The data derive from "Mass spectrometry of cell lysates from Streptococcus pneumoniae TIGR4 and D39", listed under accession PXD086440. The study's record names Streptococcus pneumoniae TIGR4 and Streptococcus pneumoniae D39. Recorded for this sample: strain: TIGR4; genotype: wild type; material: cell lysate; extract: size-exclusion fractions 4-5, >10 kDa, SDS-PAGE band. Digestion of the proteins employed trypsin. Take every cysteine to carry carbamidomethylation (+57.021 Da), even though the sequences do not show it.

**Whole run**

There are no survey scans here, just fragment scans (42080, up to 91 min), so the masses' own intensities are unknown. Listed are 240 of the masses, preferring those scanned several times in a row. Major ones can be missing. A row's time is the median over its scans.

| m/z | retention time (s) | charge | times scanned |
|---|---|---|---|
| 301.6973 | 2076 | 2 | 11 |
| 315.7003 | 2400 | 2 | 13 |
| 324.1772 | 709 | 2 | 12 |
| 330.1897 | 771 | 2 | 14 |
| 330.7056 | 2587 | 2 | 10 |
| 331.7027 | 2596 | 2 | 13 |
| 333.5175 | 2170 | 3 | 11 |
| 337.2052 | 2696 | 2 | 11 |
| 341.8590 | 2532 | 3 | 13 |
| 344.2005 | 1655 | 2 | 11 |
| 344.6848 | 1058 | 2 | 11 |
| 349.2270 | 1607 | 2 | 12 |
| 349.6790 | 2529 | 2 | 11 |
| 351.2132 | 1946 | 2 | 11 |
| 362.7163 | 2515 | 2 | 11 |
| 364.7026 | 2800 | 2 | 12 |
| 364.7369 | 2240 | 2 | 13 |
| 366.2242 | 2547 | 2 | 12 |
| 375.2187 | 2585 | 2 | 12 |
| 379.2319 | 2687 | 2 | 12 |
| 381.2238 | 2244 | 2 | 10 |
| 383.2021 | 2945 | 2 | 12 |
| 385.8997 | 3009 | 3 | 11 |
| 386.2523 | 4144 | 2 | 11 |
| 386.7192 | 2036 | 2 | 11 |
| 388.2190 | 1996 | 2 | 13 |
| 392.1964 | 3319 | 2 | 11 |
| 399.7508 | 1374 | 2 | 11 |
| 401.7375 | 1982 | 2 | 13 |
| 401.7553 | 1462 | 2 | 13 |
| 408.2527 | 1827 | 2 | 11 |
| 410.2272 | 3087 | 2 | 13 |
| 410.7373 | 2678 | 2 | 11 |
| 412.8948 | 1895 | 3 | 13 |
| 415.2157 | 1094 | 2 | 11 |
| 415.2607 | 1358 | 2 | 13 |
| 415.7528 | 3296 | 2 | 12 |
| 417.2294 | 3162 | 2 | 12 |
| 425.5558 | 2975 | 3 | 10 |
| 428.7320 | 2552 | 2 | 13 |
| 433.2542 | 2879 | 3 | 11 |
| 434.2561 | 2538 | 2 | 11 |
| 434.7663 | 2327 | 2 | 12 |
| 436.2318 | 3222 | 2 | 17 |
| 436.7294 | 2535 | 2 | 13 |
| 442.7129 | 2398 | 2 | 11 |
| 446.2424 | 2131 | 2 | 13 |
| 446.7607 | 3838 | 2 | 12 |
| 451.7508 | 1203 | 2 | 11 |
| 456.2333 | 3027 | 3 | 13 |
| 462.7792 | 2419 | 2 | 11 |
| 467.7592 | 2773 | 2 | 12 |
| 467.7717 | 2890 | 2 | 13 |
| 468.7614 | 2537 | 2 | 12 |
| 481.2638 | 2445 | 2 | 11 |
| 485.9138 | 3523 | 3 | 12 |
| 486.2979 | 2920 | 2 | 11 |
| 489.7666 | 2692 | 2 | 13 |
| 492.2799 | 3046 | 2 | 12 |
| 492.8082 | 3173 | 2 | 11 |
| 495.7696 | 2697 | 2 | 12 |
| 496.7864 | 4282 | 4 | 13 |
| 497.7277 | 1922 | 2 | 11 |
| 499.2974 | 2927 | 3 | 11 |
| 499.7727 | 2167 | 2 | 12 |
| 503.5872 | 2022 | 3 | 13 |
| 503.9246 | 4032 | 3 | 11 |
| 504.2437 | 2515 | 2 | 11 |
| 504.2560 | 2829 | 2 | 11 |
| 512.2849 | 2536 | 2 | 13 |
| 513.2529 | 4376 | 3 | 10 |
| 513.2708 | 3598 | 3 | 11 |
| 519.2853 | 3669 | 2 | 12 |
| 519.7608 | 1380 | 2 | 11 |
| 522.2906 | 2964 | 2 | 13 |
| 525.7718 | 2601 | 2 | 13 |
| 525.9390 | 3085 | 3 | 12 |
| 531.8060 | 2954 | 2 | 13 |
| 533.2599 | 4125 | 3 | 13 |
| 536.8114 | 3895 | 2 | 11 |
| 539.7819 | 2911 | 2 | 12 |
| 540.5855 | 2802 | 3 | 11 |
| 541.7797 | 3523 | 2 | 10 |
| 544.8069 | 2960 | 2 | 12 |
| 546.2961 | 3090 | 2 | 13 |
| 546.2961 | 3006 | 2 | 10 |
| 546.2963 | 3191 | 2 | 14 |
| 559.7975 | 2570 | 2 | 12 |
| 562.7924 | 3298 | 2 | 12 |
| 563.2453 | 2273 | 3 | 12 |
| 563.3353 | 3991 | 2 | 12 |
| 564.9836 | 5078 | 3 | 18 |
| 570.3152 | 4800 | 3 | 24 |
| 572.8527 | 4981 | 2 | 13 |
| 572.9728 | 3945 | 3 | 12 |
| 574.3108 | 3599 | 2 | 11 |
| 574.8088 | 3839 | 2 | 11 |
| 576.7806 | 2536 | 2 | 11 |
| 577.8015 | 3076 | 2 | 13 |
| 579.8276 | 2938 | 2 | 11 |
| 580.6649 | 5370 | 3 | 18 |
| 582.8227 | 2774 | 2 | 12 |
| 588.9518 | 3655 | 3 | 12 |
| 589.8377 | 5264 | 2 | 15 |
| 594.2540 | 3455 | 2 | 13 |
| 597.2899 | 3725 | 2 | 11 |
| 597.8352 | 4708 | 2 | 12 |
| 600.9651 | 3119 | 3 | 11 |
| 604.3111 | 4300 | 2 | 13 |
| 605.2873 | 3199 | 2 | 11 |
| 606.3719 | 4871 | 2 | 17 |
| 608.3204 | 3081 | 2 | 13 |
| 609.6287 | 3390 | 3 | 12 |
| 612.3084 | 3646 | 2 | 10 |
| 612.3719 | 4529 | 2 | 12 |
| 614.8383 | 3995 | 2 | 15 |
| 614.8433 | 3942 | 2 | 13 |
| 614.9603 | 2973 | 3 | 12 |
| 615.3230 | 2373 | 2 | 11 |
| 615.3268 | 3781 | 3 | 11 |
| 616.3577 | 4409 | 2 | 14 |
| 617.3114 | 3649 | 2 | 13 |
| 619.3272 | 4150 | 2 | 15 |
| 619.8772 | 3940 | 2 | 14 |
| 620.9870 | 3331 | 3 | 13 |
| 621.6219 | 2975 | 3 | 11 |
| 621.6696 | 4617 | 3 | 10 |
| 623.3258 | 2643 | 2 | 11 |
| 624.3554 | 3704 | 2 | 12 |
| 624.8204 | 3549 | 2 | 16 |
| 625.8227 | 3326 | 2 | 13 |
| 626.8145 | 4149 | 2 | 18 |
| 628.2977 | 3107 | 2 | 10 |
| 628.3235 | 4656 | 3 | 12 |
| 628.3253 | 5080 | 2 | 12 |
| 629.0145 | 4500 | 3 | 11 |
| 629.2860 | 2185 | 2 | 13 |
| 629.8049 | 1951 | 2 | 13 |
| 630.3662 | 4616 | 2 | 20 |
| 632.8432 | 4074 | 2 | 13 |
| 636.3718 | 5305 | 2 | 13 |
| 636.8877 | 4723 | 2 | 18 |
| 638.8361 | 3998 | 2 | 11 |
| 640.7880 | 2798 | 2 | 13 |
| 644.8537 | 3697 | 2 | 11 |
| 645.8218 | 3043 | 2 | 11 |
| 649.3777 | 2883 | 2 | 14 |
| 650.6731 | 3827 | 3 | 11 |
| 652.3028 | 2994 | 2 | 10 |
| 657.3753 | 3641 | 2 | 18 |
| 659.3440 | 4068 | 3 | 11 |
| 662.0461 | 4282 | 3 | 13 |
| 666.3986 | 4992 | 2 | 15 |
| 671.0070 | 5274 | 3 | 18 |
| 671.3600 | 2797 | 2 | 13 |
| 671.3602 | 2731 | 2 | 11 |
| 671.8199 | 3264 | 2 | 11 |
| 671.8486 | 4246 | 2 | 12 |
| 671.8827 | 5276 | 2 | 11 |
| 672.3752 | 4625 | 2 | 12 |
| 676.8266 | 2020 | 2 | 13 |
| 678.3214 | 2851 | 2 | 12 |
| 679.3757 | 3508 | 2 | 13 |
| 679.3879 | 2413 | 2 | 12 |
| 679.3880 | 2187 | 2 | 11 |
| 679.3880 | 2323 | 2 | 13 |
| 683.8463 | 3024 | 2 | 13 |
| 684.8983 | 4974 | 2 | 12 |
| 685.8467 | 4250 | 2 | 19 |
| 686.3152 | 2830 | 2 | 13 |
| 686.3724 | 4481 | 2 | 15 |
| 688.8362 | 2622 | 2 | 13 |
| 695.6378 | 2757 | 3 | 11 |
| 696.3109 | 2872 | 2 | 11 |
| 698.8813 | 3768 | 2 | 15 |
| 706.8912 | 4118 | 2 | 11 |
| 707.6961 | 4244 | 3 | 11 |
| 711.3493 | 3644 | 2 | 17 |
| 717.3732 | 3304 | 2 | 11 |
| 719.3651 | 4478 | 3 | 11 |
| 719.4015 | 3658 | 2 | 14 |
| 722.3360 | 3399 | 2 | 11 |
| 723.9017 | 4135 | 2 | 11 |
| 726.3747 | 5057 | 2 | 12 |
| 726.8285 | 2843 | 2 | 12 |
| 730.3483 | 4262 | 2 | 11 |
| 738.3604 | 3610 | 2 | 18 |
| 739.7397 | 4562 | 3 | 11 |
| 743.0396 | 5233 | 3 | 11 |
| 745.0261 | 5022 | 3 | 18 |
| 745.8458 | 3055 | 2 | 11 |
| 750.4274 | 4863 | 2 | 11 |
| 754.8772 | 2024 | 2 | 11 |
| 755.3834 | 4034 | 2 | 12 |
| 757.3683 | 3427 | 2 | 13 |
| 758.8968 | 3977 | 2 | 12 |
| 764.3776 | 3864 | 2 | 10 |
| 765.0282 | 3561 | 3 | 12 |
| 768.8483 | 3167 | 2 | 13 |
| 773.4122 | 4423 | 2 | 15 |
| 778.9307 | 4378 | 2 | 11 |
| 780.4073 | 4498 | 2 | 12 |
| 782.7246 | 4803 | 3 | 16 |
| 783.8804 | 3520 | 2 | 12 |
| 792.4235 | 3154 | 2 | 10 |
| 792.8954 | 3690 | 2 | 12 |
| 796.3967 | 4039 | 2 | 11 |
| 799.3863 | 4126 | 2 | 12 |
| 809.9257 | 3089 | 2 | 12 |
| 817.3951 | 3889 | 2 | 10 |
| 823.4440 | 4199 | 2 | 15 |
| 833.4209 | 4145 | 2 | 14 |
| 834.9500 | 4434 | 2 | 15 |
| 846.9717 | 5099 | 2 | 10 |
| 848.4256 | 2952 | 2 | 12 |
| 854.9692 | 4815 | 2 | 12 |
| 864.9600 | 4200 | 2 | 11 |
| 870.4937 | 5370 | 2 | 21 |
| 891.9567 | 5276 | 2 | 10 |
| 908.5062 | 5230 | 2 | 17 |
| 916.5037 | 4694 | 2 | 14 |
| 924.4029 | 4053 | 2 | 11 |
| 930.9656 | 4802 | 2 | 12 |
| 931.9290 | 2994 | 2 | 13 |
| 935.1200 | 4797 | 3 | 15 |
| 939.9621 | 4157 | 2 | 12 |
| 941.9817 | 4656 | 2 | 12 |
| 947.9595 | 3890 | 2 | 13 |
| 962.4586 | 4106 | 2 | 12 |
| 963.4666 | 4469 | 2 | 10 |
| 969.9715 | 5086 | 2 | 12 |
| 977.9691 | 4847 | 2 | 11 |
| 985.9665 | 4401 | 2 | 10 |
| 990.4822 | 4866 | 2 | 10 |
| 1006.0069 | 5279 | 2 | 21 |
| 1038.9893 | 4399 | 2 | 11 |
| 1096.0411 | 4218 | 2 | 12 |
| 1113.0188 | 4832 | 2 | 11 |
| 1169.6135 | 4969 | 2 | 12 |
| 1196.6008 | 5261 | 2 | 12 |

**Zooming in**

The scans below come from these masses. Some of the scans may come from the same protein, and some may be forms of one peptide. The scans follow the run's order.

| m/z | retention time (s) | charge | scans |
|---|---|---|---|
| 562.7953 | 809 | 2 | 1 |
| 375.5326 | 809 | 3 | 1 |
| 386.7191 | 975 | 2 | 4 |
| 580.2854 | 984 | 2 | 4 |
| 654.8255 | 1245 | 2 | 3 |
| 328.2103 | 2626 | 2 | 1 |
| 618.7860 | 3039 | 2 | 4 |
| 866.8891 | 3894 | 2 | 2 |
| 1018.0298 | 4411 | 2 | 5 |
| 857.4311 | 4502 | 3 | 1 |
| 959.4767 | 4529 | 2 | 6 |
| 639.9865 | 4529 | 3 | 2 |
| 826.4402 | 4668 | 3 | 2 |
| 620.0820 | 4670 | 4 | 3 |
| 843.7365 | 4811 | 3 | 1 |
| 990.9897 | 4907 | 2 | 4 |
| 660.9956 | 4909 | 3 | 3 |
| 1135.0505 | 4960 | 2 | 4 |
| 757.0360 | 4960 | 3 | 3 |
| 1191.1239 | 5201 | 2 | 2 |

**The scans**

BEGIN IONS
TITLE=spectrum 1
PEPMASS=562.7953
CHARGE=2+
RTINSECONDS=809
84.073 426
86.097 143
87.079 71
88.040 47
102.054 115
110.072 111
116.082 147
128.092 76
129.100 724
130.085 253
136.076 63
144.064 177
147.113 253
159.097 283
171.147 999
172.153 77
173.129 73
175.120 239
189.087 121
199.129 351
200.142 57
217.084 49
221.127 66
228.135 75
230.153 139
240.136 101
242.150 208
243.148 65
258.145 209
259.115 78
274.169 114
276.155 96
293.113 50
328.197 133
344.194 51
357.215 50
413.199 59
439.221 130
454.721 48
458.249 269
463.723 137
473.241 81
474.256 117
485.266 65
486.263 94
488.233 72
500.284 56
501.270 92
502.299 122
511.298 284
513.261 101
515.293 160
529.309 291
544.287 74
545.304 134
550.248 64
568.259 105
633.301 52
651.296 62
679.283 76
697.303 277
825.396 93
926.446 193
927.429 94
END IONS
Assignment: VVTKEEYEK
Certainty: very high
Source protein: Oligopeptide-binding protein AmiA (amiA, P18791)
Assigned peaks:
147.113  y1
276.155  y2
439.221  y3
568.259  y4
697.303  y5
825.396  y6
413.199  y6^2+
926.446  y7
463.723  y7^2+
513.261  y8^2+
129.100  y1-H2O
130.085  y1-NH3
258.145  y2-H2O
550.248  y4-H2O
679.283  y5-H2O
454.721  y7-H2O^2+
171.147  a2
488.233  internal TKEE
102.054  immonium E
136.076  immonium Y

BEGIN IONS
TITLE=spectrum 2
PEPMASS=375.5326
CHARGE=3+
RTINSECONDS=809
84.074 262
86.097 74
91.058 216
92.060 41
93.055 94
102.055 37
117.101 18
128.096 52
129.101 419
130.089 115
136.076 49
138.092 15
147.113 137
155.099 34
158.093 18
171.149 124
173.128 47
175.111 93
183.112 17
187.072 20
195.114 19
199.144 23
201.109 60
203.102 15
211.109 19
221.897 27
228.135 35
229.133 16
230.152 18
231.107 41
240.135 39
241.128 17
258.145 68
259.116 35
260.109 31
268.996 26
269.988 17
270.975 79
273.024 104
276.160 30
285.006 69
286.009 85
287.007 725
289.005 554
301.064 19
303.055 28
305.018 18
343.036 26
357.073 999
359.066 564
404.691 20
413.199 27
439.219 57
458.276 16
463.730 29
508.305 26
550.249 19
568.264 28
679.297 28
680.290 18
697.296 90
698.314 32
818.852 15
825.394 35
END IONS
The same neutral mass as scan 1, at another charge and at about the same time. The peaks in common include scan 1's y1, y2, y3, y4, y5, y6, y6^2+ and y7^2+.
Assignment: VVTKEEYEK
Certainty: high
Source protein: Oligopeptide-binding protein AmiA (amiA, P18791)
Assigned peaks:
147.113  y1
276.160  y2
439.219  y3
568.264  y4
697.296  y5
825.394  y6
413.199  y6^2+
463.730  y7^2+
199.144  b2
129.101  y1-H2O
258.145  y2-H2O
211.109  y3-H2O^2+
550.249  y4-H2O
679.297  y5-H2O
680.290  y5-NH3
404.691  y6-NH3^2+
171.149  a2
102.055  immonium E
136.076  immonium Y

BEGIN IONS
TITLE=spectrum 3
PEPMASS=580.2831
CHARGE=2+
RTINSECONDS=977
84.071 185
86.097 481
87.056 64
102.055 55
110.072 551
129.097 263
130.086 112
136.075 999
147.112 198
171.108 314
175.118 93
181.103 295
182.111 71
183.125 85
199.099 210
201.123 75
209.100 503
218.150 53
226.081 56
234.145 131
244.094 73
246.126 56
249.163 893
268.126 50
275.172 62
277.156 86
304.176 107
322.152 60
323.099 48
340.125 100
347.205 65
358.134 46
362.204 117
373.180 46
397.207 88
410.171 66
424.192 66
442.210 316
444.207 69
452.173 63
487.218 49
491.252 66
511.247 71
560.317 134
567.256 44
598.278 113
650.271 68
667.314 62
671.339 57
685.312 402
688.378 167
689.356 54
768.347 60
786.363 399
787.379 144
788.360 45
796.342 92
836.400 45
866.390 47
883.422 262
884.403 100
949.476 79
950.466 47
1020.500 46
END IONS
Assignment: LYPTSSNYSK
Certainty: very high
Source protein: Oligopeptide-binding protein AmiA (amiA, P18791)
Assigned peaks:
147.112  y1
234.145  y2
397.207  y3
511.247  y4
598.278  y5
685.312  y6
786.363  y7
883.422  y8
442.210  y8^2+
277.156  b2
130.086  y1-NH3
667.314  y6-H2O
768.347  y7-H2O
866.390  y8-NH3
249.163  a2
452.173  internal SSNY
650.271  internal PTSSNY
86.097  immonium L/I
87.056  immonium N
136.075  immonium Y

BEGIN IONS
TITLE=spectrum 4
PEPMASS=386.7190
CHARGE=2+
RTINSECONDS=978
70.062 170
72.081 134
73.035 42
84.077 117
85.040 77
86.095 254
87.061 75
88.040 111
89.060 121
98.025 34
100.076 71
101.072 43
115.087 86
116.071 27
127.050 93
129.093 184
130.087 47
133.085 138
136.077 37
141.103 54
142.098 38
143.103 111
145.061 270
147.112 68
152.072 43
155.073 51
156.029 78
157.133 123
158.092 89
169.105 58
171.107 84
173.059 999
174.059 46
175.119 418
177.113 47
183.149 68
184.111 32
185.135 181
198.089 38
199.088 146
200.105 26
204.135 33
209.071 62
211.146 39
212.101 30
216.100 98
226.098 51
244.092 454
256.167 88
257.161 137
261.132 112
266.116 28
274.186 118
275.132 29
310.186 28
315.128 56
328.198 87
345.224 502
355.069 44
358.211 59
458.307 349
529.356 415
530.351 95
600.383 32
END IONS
Assignment: DGAALAVR
Certainty: very high
Source protein: Oligopeptide-binding protein AmiA (amiA, P18791)
Assigned peaks:
175.119  y1
274.186  y2
345.224  y3
458.307  y4
600.383  y6
173.059  b2
244.092  b3
315.128  b4
158.092  y1-NH3
257.161  y2-NH3
328.198  y3-NH3
88.040  a1
145.061  a2
216.100  a3
256.167  internal AAL
72.081  immonium V
86.095  immonium L/I

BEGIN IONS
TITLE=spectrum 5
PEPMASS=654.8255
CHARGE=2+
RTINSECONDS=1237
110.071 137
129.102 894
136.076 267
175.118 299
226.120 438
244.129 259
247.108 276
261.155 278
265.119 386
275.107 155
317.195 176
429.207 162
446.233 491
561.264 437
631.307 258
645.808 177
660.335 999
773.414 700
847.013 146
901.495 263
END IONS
Assignment: EYDKLVDEAAR
Certainty: very high
Source protein: Oligopeptide-binding protein AmiA (amiA, P18791)
Assigned peaks:
175.118  y1
317.195  y3
446.233  y4
561.264  y5
660.335  y6
773.414  y7
901.495  y8
429.207  y4-NH3
275.107  b2-H2O
631.307  b5-H2O
265.119  a2
645.808  p-H2O^2+
244.129  internal DK
136.076  immonium Y

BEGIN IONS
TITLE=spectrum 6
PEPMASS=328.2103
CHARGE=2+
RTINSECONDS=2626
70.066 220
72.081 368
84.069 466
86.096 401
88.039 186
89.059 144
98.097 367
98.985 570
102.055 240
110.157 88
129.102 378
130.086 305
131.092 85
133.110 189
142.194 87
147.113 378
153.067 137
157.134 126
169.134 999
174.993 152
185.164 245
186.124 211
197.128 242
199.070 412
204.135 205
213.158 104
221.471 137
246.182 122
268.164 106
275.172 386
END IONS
Assignment: IGPLAGK
Certainty: low
Source protein: Argininosuccinate lyase (argH, Q04MW6), if the peptide is right
Assigned peaks:
147.113  y1
204.135  y2
275.172  y3
268.164  b3
129.102  y1-H2O
130.086  y1-NH3
186.124  y2-H2O
70.066  immonium P
86.096  immonium L/I

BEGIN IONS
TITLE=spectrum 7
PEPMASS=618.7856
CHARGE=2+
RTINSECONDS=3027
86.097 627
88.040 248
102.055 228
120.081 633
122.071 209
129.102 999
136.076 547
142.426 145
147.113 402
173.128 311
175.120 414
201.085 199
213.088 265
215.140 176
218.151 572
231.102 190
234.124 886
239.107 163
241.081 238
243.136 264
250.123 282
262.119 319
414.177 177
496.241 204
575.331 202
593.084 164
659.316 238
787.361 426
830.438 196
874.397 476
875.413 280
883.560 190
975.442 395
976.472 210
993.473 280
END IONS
Assignment: NFTSGAYSYAR
Certainty: very high
Source protein: Oligopeptide-binding protein AmiA (amiA, P18791)
Assigned peaks:
175.120  y1
659.316  y5
787.361  y7
874.397  y8
975.442  y9
262.119  b2
234.124  a2
120.081  immonium F
136.076  immonium Y

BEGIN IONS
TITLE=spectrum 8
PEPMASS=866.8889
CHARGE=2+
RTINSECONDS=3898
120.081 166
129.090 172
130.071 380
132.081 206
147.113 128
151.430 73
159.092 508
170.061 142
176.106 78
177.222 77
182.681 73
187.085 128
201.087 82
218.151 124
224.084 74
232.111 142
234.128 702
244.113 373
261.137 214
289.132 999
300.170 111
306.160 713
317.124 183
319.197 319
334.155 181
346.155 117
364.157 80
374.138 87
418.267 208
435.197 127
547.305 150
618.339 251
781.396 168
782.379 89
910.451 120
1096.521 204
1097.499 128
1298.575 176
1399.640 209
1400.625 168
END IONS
Assignment: WFTSDGEEYAEVTAK
Certainty: very high
Source protein: Oligopeptide-binding protein AmiA (amiA, P18791)
Assigned peaks:
147.113  y1
218.151  y2
319.197  y3
418.267  y4
547.305  y5
618.339  y6
781.396  y7
910.451  y8
1096.521  y10
1298.575  y12
1399.640  y13
334.155  b2
435.197  b3
306.160  a2
201.087  internal AE
120.081  immonium F
159.092  immonium W

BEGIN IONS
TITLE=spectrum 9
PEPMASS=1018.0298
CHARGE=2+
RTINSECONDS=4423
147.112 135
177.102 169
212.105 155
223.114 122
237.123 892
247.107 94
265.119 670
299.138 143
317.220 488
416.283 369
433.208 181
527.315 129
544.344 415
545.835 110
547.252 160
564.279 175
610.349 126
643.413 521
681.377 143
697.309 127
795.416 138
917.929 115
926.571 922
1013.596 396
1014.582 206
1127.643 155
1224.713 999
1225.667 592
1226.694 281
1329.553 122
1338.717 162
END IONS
Assignment: TYLGFDNPNSPSVVQVGLK
Certainty: very high
Source protein: Oligopeptide-binding protein AmiA (amiA, P18791)
Assigned peaks:
147.112  y1
317.220  y3
416.283  y4
544.344  y5
643.413  y6
926.571  y9
1013.596  y10
1127.643  y11
1224.713  y12
1338.717  y13
265.119  b2
697.309  b6
527.315  y5-NH3
247.107  b2-H2O
564.279  b5-H2O
237.123  a2
212.105  internal NP
433.208  internal LGFD

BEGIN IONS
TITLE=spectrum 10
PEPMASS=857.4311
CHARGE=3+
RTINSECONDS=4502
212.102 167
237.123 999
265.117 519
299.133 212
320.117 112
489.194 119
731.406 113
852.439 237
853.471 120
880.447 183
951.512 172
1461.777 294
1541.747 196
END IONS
Relative to scan 9, this peptide measures about 535.23 Da heavier. The peaks in common include scan 9's b2. Moved by the same mass: that scan's y3 to 852.439 (y7 here), y4 to 951.512 (y8 here), y9 to 1461.777 (y13 here).
Assignment: TYLGFDNPNSPSVVQVGLKEYDK
Certainty: low
Source protein: Oligopeptide-binding protein AmiA (amiA, P18791), if the peptide is right
Assigned peaks:
852.439  y7
951.512  y8
1461.777  y13
731.406  y13^2+
265.117  b2
237.123  a2
212.102  internal NP
299.133  internal PNS

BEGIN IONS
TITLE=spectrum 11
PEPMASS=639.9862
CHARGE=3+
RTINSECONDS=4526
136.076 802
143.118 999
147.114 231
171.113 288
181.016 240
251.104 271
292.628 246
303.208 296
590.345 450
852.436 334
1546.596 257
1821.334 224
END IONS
Assignment: GLADYLSGTSTDFSTVGVK
Certainty: high
Source protein: Oligopeptide-binding protein AmiA (amiA, P18791)
Assigned peaks:
147.114  y1
303.208  y3
590.345  y6
852.436  y8
171.113  b2
143.118  a2
136.076  immonium Y

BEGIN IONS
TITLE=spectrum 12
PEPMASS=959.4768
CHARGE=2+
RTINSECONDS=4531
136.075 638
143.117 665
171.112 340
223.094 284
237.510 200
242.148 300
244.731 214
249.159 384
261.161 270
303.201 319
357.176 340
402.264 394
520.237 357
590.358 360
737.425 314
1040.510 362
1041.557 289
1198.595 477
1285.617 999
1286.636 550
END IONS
The same neutral mass as scan 11, at another charge and at about the same time. Shared peaks include scan 11's b2, y3 and y6.
Assignment: GLADYLSGTSTDFSTVGVK
Certainty: very high
Source protein: Oligopeptide-binding protein AmiA (amiA, P18791)
Assigned peaks:
303.201  y3
402.264  y4
590.358  y6
737.425  y7
1040.510  y10
1198.595  y12
1285.617  y13
171.112  b2
242.148  b3
357.176  b4
520.237  b5
143.117  a2
136.075  immonium Y

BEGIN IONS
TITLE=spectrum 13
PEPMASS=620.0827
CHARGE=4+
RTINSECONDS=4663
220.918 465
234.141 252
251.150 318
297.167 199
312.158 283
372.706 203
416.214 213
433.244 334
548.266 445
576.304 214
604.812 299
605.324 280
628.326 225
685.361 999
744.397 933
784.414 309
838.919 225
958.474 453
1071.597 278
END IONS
Assignment: KALEADGVQFPIHLDVPVDQASK
Certainty: high
Source protein: Oligopeptide-binding protein AmiA (amiA, P18791)
Assigned peaks:
234.141  y2
433.244  y4
548.266  y5
744.397  y7
958.474  y9
604.812  y11^2+
628.326  b6
685.361  b7
784.414  b8
416.214  y4-NH3
838.919  y15-NH3^2+
251.150  internal IH

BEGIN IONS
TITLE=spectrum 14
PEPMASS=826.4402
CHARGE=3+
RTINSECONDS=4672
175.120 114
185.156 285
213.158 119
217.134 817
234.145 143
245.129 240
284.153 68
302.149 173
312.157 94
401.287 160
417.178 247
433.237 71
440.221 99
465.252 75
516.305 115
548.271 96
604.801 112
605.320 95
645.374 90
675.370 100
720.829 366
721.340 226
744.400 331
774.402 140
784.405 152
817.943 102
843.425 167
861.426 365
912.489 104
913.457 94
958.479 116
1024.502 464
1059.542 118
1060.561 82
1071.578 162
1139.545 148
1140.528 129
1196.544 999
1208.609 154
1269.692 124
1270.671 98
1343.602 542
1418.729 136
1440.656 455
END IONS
The same neutral mass as scan 13, at another charge and at about the same time. Recurring here: scan 13's b8, y2, y4, y5, y7 and y9.
Assignment: KALEADGVQFPIHLDVPVDQASK
Certainty: very high
Source protein: Oligopeptide-binding protein AmiA (amiA, P18791)
Assigned peaks:
234.145  y2
433.237  y4
548.271  y5
744.400  y7
958.479  y9
1071.578  y10
1208.609  y11
784.405  b8
912.489  b9
1059.542  b10
1269.692  b12
817.943  b15^2+
774.402  y14-H2O^2+

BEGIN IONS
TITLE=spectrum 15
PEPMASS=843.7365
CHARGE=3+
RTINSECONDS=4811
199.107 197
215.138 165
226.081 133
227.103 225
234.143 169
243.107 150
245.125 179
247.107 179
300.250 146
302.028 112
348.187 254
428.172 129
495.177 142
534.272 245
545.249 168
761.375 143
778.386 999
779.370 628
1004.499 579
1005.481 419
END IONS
Assignment: AVDDYTLQYTLNQPEPFWNSK
Certainty: high
Source protein: Oligopeptide-binding protein AmiA (amiA, P18791)
Assigned peaks:
234.143  y2
348.187  y3
534.272  y4
778.386  y6
1004.499  y8
761.375  y6-NH3
199.107  internal PE-CO
215.138  internal TL
227.103  internal PE
243.107  internal NQ
545.249  internal PFWN

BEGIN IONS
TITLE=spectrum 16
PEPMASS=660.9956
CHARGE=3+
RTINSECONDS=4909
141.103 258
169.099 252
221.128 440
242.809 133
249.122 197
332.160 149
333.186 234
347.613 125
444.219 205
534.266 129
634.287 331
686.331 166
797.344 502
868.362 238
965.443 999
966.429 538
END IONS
Assignment: TFGDLVAAQLPAYGDEWK
Certainty: high
Source protein: Oligopeptide-binding protein AmiA (amiA, P18791)
Assigned peaks:
333.186  y2
634.287  y5
797.344  y6
965.443  y8
249.122  b2
534.266  b5
444.219  y3-H2O
221.128  a2
141.103  internal PA-CO
169.099  internal PA
332.160  internal PAY

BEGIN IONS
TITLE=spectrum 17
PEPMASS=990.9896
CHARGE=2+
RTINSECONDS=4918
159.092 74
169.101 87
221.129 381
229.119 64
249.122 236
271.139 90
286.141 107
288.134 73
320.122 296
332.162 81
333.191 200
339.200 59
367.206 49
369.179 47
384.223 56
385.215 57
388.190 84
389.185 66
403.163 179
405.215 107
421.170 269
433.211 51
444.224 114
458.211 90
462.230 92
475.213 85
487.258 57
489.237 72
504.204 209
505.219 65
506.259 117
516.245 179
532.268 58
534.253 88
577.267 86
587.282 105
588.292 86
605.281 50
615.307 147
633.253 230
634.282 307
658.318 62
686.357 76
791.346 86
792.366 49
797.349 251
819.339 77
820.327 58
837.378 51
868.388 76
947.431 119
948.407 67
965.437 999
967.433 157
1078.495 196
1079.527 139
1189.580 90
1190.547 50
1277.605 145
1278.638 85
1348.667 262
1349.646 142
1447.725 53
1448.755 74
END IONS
Same neutral mass as scan 16, in a different charge state and at about the same time. Recurring here: that scan's b2, b5, y2, y5, y6 and y8.
Assignment: TFGDLVAAQLPAYGDEWK
Certainty: very high
Source protein: Oligopeptide-binding protein AmiA (amiA, P18791)
Assigned peaks:
333.191  y2
462.230  y3
577.267  y4
634.282  y5
797.349  y6
868.388  y7
965.437  y8
1277.605  y11
1348.667  y12
1447.725  y13
249.122  b2
421.170  b4
534.253  b5
444.224  y3-H2O
947.431  y8-H2O
948.407  y8-NH3
288.134  b3-H2O
403.163  b4-H2O
516.245  b5-H2O
615.307  b6-H2O
686.357  b7-H2O
221.129  a2
506.259  a5
229.119  internal DL
271.139  internal AAQ
286.141  internal GDL
320.122  internal FGD
332.162  internal PAY
339.200  internal QLP
384.223  internal AAQL
633.253  internal PAYGDE
159.092  immonium W

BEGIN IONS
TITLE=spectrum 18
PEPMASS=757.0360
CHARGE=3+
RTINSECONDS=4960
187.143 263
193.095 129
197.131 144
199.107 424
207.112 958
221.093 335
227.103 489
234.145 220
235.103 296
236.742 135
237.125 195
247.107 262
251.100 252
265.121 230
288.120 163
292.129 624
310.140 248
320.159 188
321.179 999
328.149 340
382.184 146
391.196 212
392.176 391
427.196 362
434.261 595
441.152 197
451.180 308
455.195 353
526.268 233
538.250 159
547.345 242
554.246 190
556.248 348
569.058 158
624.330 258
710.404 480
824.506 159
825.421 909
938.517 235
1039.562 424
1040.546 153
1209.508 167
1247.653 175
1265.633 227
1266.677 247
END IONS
Assignment: AYGYVYTADPETLDYLISSK
Certainty: very high
Source protein: Oligopeptide-binding protein AmiA (amiA, P18791)
Assigned peaks:
234.145  y2
321.179  y3
434.261  y4
547.345  y5
710.404  y6
825.421  y7
938.517  y8
1039.562  y9
235.103  b2
292.129  b3
455.195  b4
1247.653  y11-H2O
624.330  y11-H2O^2+
207.112  a2
427.196  a4
199.107  internal PE-CO
221.093  internal YG
227.103  internal PE
237.125  internal YT-CO
247.107  internal YT-H2O
265.121  internal YT
288.120  internal TAD
310.140  internal PET-H2O
320.159  internal GYV
328.149  internal PET
451.180  internal YTAD

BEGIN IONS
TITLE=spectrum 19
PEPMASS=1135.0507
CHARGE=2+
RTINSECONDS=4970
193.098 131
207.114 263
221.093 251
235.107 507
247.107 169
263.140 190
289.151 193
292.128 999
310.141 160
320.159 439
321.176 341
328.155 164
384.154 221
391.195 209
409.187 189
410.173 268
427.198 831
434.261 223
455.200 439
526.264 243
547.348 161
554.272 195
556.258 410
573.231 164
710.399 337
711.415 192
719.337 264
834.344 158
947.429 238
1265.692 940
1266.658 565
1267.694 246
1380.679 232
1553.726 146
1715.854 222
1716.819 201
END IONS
The same neutral mass as scan 18, in a different charge state and at about the same time. The peaks in common include that scan's b2, b3, b4, y3, y4, y5 and y6.
Assignment: AYGYVYTADPETLDYLISSK
Certainty: high
Source protein: Oligopeptide-binding protein AmiA (amiA, P18791)
Assigned peaks:
321.176  y3
434.261  y4
547.348  y5
710.399  y6
1380.679  y12
1715.854  y15
235.107  b2
292.128  b3
455.200  b4
554.272  b5
207.114  a2
427.198  a4
526.264  a5
320.159  internal GYV
384.154  internal YGY
556.258  internal PETLD

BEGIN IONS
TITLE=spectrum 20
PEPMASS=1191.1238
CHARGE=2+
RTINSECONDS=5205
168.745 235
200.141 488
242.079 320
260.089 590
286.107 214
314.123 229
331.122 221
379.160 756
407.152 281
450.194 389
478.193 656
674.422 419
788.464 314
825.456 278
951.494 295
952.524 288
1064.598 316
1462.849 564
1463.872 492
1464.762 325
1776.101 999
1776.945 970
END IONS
Assignment: GSDFAKPTDPTSLLYNGPFLLK
Certainty: high
Source protein: Oligopeptide-binding protein AmiA (amiA, P18791)
Assigned peaks:
674.422  y6
788.464  y7
1064.598  y9
1462.849  y13
952.524  y17^2+
260.089  b3
407.152  b4
478.193  b5
242.079  b3-H2O
379.160  a4
450.194  a5

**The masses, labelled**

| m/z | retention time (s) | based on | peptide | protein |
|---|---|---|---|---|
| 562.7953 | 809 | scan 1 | VVTKEEYEK | amiA |
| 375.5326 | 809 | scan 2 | VVTKEEYEK | amiA |
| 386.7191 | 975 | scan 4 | DGAALAVR | amiA |
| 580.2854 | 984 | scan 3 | LYPTSSNYSK | amiA |
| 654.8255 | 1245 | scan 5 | EYDKLVDEAAR | amiA |
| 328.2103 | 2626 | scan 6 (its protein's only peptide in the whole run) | IGPLAGK (uncertain) | argH, if the peptide is right (rests on one peptide) |
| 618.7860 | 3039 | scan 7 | NFTSGAYSYAR | amiA |
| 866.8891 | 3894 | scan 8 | WFTSDGEEYAEVTAK | amiA |
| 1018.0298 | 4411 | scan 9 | TYLGFDNPNSPSVVQVGLK | amiA |
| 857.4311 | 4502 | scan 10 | TYLGFDNPNSPSVVQVGLKEYDK (uncertain) | amiA, if the peptide is right |
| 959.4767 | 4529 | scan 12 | GLADYLSGTSTDFSTVGVK | amiA |
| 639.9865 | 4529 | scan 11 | GLADYLSGTSTDFSTVGVK | amiA |
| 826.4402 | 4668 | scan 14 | KALEADGVQFPIHLDVPVDQASK | amiA |
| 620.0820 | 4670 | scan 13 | KALEADGVQFPIHLDVPVDQASK | amiA |
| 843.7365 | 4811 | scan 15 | AVDDYTLQYTLNQPEPFWNSK | amiA |
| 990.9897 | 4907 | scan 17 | TFGDLVAAQLPAYGDEWK | amiA |
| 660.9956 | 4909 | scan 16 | TFGDLVAAQLPAYGDEWK | amiA |
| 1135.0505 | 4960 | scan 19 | AYGYVYTADPETLDYLISSK | amiA |
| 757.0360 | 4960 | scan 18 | AYGYVYTADPETLDYLISSK | amiA |
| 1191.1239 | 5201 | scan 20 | GSDFAKPTDPTSLLYNGPFLLK | amiA |

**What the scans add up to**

- Scans 1, 2, 3, 4, 5, 7, 8, 9, 11, 12, 13, 14, 15, 16, 17, 18, 19 and 20: 13 peptides of Oligopeptide-binding protein AmiA (amiA, P18791). These scans cover residues 36-55, 105-119, 145-184, 202-223, 266-286, 360-367, 382-399, 425-447, 528-557 and 626-634 of its 659 residues. Scan 10 may belong here too.